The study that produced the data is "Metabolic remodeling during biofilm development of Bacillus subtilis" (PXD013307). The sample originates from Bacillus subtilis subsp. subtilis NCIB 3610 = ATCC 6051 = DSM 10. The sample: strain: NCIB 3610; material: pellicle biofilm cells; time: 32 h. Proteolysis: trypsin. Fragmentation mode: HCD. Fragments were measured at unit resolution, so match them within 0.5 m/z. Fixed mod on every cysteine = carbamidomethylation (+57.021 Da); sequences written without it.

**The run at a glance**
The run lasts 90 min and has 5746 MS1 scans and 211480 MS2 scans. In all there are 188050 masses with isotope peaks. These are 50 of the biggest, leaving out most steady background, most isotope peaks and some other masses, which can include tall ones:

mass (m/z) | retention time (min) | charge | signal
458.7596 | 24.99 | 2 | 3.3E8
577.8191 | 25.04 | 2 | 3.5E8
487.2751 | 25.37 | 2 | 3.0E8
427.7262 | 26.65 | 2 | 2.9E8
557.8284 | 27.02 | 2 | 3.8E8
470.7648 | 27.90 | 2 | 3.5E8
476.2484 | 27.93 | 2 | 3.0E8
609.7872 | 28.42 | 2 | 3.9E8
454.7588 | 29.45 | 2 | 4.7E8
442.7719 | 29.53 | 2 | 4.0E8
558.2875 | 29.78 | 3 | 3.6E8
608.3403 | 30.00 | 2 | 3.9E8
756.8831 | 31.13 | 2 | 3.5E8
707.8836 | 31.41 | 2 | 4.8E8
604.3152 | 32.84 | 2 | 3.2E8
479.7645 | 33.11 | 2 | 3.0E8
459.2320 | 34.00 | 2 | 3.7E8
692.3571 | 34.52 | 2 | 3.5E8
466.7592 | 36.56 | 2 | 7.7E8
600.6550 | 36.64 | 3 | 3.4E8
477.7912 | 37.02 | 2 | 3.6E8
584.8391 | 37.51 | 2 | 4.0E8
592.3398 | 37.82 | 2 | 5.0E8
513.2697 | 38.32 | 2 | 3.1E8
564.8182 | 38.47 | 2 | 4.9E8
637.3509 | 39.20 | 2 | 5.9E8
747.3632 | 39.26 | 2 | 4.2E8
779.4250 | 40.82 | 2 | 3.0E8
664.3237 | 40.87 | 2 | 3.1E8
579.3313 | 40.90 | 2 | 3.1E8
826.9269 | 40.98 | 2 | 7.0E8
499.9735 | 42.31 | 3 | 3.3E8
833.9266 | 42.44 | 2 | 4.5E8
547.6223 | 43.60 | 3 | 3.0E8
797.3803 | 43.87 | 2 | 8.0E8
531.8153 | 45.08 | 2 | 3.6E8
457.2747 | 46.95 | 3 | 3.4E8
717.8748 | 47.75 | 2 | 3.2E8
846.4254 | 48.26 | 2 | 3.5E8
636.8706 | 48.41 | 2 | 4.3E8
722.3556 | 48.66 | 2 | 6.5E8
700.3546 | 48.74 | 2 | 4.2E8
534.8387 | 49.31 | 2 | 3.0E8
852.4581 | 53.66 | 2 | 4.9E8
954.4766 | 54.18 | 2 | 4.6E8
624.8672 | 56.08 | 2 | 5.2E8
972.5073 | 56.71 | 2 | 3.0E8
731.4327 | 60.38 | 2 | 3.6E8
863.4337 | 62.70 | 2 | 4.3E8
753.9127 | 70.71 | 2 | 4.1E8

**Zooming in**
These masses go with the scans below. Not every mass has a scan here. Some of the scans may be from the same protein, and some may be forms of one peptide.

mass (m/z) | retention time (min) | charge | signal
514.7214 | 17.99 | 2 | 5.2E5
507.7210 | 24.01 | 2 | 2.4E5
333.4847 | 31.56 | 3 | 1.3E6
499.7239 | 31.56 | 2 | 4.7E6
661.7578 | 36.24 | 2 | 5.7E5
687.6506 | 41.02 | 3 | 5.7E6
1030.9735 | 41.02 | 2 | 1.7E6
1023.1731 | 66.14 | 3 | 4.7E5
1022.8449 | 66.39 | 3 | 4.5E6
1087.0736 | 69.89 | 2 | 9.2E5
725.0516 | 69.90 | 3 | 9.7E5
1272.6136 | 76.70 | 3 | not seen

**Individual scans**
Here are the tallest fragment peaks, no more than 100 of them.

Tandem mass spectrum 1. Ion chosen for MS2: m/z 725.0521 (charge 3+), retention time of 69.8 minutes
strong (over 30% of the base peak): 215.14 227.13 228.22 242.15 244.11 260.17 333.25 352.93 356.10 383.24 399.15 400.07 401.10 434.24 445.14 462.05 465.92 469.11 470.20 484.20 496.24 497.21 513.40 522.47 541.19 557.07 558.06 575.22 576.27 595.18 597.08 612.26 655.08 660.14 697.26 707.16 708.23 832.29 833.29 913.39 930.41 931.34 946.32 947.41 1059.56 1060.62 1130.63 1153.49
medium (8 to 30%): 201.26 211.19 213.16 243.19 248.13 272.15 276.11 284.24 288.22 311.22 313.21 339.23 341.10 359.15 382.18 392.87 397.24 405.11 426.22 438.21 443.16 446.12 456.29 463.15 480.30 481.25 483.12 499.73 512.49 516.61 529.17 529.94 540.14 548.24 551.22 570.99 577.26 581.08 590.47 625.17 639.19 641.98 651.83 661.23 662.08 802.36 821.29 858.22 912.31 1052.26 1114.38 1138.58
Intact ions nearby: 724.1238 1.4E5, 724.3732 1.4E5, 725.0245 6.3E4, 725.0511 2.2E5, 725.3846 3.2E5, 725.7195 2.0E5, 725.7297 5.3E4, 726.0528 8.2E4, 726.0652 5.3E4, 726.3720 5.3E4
Potential peptides:
1) QFWLPEEIALNGDLLTWK | confident
Protein: Ribonucleoside-diphosphate reductase subunit beta (nrdF, P50621) (or a close relative)
Matched peaks: y2 = 333.25, y5 = 660.14, y7 = 832.29, y8 = 946.32, y9 = 1059.56, y10 = 1130.63, b2 = 276.11, b3 = 462.05, b4 = 575.22, b7 = 930.41, b9 = 1114.38, y4-H2O = 529.17, a2 = 248.13, y3 or a3 = 434.24, b3 isotope = 463.15, y5 isotope = 661.23, b7 isotope = 931.34

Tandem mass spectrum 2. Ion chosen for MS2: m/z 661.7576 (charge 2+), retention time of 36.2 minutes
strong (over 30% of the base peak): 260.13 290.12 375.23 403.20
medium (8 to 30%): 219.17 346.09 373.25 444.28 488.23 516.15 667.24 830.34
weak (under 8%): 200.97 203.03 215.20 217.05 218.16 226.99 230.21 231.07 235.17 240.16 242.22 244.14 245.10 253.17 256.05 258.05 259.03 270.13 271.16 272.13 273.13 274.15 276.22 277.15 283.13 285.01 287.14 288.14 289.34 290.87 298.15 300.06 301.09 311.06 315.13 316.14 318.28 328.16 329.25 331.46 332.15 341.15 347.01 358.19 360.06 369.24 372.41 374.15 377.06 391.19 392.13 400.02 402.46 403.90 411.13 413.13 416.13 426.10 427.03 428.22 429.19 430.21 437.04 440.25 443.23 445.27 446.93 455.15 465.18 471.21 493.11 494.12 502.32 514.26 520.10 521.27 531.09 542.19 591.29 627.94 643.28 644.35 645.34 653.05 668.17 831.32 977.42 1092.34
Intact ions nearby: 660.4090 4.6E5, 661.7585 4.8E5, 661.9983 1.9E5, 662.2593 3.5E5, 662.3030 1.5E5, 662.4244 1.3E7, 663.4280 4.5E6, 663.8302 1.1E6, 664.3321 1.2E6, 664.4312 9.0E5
Potential peptides:
1) DDDFYFEDEK | fairly confident
Protein: Ribonucleoside-diphosphate reductase subunit beta (nrdF, P50621)
Matched peaks: y2 = 276.22, y3 = 391.19, y4 = 520.10, y5 = 667.24, y6 = 830.34, y7 = 977.42, b2 = 231.07, b3 = 346.09, b4 = 493.11, y2-H2O = 258.05, y3-H2O = 373.25, a2 = 203.03, y3 isotope = 392.13, y5 isotope = 668.17, y6 isotope = 831.32

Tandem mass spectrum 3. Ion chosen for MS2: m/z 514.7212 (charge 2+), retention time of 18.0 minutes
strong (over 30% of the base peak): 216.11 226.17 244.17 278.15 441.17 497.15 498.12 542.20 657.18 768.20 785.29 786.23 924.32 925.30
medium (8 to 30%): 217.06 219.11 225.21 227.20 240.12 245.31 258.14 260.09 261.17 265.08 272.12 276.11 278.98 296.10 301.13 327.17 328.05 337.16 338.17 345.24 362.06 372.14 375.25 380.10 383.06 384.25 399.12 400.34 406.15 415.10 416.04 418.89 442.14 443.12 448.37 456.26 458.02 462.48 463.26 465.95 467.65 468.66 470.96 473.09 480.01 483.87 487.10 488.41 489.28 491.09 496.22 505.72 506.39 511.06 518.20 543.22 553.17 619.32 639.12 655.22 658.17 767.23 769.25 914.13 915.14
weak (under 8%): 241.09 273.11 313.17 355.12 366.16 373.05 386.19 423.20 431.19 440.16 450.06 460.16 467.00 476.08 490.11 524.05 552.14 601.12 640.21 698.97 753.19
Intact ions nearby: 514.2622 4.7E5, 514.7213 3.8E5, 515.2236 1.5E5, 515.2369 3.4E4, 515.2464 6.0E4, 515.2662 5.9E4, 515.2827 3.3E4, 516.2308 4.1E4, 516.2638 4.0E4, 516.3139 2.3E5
Potential peptides:
1) NEQDTYMK | confident
Protein: Ribonucleoside-diphosphate reductase subunit beta (nrdF, P50621) (or a close relative)
Matched peaks: y2 = 278.15, y3 = 441.17, y4 = 542.20, y5 = 657.18, y6 = 785.29, b2 = 244.17, b3 = 372.14, b4 = 487.10, y2-H2O = 260.09, y3-H2O = 423.20, b3-NH3 = 355.12, a2 = 216.11, precursor-H2O 2+ = 505.72, y4 isotope = 543.22, y5 isotope = 658.17, y6 isotope = 786.23

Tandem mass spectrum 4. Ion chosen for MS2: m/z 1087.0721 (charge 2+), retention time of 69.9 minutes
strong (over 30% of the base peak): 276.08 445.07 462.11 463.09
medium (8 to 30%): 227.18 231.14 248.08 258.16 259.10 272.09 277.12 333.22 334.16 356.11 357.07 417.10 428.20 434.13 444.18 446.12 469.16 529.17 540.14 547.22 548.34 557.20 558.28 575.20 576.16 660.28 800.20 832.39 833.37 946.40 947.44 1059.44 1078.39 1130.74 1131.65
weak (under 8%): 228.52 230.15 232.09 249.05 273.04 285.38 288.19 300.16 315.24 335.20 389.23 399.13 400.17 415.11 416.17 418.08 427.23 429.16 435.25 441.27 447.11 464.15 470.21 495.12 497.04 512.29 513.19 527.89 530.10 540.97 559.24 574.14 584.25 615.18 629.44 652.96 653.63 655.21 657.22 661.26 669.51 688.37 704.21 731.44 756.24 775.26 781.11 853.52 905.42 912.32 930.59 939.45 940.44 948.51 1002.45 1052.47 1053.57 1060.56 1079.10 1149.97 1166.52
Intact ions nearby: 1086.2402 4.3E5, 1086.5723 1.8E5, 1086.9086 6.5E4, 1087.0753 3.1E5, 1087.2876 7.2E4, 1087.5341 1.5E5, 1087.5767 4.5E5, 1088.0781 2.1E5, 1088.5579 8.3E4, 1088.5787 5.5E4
Same neutral mass as scan 1, in a different charge state and at about the same time. Recurring here: that scan's b2, b3, b4, y2, y5, y7, y8 and y9.
Potential peptides:
1) QFWLPEEIALNGDLLTWK | confident
Protein: Ribonucleoside-diphosphate reductase subunit beta (nrdF, P50621) (or a close relative)
Matched peaks: y2 = 333.22, y4 = 547.22, y5 = 660.28, y6 = 775.26, y7 = 832.39, y8 = 946.40, y9 = 1059.44, b2 = 276.08, b3 = 462.11, b4 = 575.20, y3-NH3 = 417.10, y4-H2O = 529.17, b2-H2O = 258.16, b3-H2O = 444.18, b3-NH3 = 445.07, b4-H2O = 557.20, b5-NH3 = 655.21, b7-H2O = 912.32, a2 = 248.08, y3 or a3 = 434.13, y3-NH3 isotope = 418.08, b3-NH3 isotope = 446.12, b3 isotope = 463.09, y5 isotope = 661.26, y8 isotope = 947.44, y9 isotope = 1060.56

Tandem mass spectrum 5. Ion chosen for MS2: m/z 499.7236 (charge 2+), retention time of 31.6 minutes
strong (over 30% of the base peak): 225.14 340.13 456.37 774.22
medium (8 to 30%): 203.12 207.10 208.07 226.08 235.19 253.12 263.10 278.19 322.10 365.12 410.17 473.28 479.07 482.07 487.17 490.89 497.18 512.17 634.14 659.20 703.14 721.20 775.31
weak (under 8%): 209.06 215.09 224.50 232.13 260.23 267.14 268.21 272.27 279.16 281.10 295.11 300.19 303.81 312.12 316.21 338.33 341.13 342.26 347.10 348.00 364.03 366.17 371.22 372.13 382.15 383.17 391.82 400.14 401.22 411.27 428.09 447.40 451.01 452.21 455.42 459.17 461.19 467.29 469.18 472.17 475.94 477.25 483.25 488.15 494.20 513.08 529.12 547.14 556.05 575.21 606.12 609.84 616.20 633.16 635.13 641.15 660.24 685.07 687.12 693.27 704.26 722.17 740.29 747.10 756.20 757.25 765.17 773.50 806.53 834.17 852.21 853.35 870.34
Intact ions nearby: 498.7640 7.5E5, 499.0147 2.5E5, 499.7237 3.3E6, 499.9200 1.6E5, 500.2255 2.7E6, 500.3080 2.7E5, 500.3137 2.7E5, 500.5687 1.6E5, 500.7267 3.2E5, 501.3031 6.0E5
Potential peptides:
1) SHDFFSMK | confident
Protein: Ribonucleoside-diphosphate reductase subunit beta (nrdF, P50621)
Matched peaks: y2 = 278.19, y3 = 365.12, y4 = 512.17, y5 = 659.20, y6 = 774.22, y7 2+ = 456.37, b2 = 225.14, b3 = 340.13, b4 = 487.17, b5 = 634.14, b6 = 721.20, b7 = 852.21, y3-H2O = 347.10, y4-H2O = 494.20, b2-H2O = 207.10, b3-H2O = 322.10, b4-H2O = 469.18, b5-H2O = 616.20, b6-H2O = 703.14, b7-H2O = 834.17, precursor-H2O 2+ = 490.89, y3 isotope = 366.17, b4 isotope = 488.15, y4 isotope = 513.08, b5 isotope = 635.13, y5 isotope = 660.24, b6-H2O isotope = 704.26, b6 isotope = 722.17, y6 isotope = 775.31

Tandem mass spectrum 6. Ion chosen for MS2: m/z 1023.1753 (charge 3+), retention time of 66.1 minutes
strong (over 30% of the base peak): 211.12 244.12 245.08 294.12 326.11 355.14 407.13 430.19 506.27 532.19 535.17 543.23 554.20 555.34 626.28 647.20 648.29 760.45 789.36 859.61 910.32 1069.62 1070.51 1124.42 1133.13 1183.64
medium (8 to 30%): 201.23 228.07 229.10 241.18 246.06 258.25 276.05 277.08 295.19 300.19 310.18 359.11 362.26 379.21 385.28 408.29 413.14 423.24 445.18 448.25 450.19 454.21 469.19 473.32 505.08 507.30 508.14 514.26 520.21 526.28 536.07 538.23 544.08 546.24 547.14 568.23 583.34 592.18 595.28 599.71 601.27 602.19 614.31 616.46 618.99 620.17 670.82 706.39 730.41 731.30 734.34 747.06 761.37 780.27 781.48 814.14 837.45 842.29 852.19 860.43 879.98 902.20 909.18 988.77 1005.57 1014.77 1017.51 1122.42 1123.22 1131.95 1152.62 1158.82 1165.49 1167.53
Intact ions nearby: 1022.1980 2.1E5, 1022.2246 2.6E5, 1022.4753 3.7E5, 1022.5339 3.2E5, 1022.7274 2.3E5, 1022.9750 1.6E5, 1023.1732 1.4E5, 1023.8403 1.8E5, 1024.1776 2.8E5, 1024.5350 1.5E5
Potential peptides:
1) ALMNLGFDPYFEEEDINPIVLN[Deamidated]GLNTK | fairly confident
Protein: Ribonucleoside-diphosphate reductase subunit beta (nrdF, P50621)
Matched peaks: y3 = 362.26, y5 = 532.19, y6 = 647.20, y7 = 760.45, y8 = 859.61, y10 = 1069.62, y11 = 1183.64, y13 2+ = 706.39, b4 = 430.19, b5 = 543.23, b10 = 1122.42, y5-H2O = 514.26, b4-NH3 = 413.14, b5-NH3 = 526.28, y6 isotope = 648.29, y7 isotope = 761.37, y8 isotope = 860.43, y10 isotope = 1070.51

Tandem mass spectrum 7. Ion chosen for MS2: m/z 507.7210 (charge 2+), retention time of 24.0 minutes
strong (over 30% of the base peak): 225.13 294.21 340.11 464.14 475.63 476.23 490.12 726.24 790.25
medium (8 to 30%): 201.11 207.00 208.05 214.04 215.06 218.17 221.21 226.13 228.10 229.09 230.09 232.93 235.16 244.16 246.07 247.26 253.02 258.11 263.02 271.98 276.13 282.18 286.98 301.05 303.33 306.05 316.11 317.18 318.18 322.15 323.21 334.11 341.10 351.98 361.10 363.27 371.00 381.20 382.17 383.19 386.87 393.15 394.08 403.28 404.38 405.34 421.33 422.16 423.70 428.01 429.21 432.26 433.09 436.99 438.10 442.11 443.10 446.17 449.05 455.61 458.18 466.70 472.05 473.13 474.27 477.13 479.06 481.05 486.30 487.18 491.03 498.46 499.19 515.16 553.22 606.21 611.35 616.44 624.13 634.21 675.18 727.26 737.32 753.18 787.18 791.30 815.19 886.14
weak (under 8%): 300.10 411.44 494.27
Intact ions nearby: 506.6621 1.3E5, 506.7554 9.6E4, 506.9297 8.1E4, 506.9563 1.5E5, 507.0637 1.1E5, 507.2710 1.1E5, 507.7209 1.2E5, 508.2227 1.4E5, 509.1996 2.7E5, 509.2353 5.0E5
Compared with scan 5, the neutral mass is about 15.99 Da heavier. The peaks in common include that scan's b2, b3, b4 and b5. Moved by the same mass, divided by the ion's charge: that scan's y2 to 294.21, y3 to 381.20, y6 to 790.25, y7 2+ to 464.14.
Potential peptides:
1) SHDFFSM[Oxidation]K | confident
Protein: Ribonucleoside-diphosphate reductase subunit beta (nrdF, P50621)
Matched peaks: y2 = 294.21, y3 = 381.20, y6 = 790.25, y7 2+ = 464.14, b2 = 225.13, b3 = 340.11, b4 = 487.18, b5 = 634.21, y2-H2O = 276.13, b3-H2O = 322.15, y6 isotope = 791.30

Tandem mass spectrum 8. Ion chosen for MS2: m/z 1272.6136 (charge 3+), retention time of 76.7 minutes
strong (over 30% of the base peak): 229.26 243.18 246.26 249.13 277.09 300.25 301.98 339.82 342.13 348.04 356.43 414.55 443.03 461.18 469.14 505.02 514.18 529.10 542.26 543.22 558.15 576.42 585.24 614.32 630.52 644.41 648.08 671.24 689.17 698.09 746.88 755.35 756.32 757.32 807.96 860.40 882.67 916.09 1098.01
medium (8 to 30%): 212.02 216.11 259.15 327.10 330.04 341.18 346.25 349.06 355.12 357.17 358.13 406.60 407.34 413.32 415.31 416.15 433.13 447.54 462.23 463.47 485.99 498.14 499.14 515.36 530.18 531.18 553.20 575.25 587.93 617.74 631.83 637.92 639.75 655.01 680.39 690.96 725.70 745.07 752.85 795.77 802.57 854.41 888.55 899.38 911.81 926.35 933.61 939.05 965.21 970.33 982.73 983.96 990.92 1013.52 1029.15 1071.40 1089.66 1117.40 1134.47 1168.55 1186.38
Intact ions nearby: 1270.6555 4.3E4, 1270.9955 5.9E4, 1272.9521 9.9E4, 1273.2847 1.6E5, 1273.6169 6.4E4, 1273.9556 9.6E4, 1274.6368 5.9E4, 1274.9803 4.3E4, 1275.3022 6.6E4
Potential peptides:
1) EFAIDLLNQLYENELEYTEDLYDQVGLSHDVK | confident
Protein: Ribonucleoside-diphosphate reductase subunit beta (nrdF, P50621)
Matched peaks: y2 = 246.26, y4 = 498.14, y5 = 585.24, y6 = 698.09, y7 = 755.35, y8 = 854.41, y13 2+ = 745.07, b2 = 277.09, b3 = 348.04, b4 = 461.18, b6 = 689.17, b7 = 802.57, b2-H2O = 259.15, b3-H2O = 330.04, b8-NH3 = 899.38, a2 = 249.13, y17 3+ or b6-H2O = 671.24

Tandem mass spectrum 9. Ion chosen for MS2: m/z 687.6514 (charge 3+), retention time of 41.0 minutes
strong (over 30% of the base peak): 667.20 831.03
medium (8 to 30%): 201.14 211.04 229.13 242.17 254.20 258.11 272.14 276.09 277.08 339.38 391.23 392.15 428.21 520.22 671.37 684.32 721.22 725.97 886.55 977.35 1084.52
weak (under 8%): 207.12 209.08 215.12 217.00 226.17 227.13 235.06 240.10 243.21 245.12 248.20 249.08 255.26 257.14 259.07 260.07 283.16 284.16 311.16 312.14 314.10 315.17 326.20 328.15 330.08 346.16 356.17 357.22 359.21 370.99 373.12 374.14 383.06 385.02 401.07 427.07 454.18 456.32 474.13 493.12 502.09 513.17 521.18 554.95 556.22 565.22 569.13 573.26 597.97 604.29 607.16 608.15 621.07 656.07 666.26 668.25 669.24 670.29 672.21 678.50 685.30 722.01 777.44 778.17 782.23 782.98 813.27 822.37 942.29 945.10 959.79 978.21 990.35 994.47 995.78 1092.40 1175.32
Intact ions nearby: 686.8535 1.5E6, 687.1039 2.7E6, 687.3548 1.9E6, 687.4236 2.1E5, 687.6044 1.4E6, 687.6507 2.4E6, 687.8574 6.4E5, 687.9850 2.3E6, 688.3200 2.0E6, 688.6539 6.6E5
Relative to scan 2, this peptide measures about 738.43 Da heavier. Shared peaks include scan 2's y2, y3, y4, y5 and y7. Shifted by that mass: scan 2's b3 to 1084.52 (b10 here).
Potential peptides:
1) ATVEPLKDDDFYFEDEK | confident
Protein: Ribonucleoside-diphosphate reductase subunit beta (nrdF, P50621)
Matched peaks: y2 = 276.09, y3 = 391.23, y4 = 520.22, y5 = 667.20, y7 = 977.35, y8 = 1092.40, y9 2+ = 604.29, y11 2+ = 725.97, y13 2+ = 831.03, b3 = 272.14, b4 2+ = 201.14, b8 2+ = 428.21, b10 = 1084.52, y2-H2O = 258.11, y6-NH3 = 813.27, y14-H2O 2+ = 886.55, b3-H2O = 254.20, y4 isotope = 521.18, y5 isotope = 668.25, y7 isotope = 978.21

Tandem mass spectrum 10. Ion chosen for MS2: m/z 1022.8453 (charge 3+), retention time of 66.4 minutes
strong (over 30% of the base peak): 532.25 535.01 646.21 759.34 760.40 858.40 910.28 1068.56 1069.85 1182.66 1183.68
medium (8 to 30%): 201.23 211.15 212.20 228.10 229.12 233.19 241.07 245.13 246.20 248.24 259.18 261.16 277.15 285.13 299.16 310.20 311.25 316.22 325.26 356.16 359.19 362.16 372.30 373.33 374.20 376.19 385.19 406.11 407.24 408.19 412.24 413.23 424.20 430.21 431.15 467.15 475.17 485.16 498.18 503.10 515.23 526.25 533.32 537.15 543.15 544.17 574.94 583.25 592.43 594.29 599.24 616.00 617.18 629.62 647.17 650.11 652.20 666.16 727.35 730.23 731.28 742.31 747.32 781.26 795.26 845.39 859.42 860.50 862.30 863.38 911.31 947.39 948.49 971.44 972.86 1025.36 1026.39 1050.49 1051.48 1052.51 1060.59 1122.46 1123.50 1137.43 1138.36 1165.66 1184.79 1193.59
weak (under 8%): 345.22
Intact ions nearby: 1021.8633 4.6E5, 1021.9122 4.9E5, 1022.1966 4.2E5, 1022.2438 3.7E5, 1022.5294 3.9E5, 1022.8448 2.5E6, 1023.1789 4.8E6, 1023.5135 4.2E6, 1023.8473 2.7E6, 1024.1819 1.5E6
Against scan 6, the neutral mass is about 0.99 Da lighter. Recurring here: that scan's b4, b5, b10, y3 and y5.
Potential peptides:
1) ALMNLGFDPYFEEEDINPIVLNGLNTK | confident
Protein: Ribonucleoside-diphosphate reductase subunit beta (nrdF, P50621)
Matched peaks: y3 = 362.16, y4 = 475.17, y5 = 532.25, y6 = 646.21, y7 = 759.34, y8 = 858.40, y9 = 971.44, y10 = 1068.56, y10 2+ = 535.01, y11 = 1182.66, y17 2+ = 972.86, b4 = 430.21, b5 = 543.15, b7 = 747.32, b8 = 862.30, b10 = 1122.46, y3-NH3 = 345.22, y7-NH3 = 742.31, y10-NH3 = 1051.48, b6-NH3 = 583.25, b7-NH3 = 730.23, y5-NH3 or a5 = 515.23, b4 isotope = 431.15, y5 isotope = 533.32, b5 isotope = 544.17, y6 isotope = 647.17, y7 isotope = 760.40, y8 isotope = 859.42, b8 isotope = 863.38, y10-NH3 isotope = 1052.51, b10 isotope = 1123.50, y11 isotope = 1183.68

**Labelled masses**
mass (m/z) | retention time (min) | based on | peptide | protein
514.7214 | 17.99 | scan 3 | NEQDTYMK | nrdF (or a close relative)
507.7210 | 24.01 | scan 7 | SHDFFSM[Oxidation]K | nrdF
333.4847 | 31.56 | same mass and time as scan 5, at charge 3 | SHDFFSMK | nrdF
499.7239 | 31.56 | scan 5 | SHDFFSMK | nrdF
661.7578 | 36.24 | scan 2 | DDDFYFEDEK | nrdF
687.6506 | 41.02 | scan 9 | ATVEPLKDDDFYFEDEK | nrdF
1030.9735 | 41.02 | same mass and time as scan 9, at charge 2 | ATVEPLKDDDFYFEDEK | nrdF
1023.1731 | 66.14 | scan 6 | ALMNLGFDPYFEEEDINPIVLN[Deamidated]GLNTK | nrdF
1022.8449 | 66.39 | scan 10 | ALMNLGFDPYFEEEDINPIVLNGLNTK | nrdF
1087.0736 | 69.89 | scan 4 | QFWLPEEIALNGDLLTWK | nrdF (or a close relative)
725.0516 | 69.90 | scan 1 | QFWLPEEIALNGDLLTWK | nrdF (or a close relative)
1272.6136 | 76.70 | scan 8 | EFAIDLLNQLYENELEYTEDLYDQVGLSHDVK | nrdF

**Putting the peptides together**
- Scans 1, 2, 3, 4, 5, 6, 7, 8, 9 and 10: 7 peptides of Ribonucleoside-diphosphate reductase subunit beta (nrdF, P50621). These scans cover residues 28-45, 50-57, 226-257, 267-293, 296-303 and 310-326 of its 329 residues. 2 of the peptides could also come from a close relative.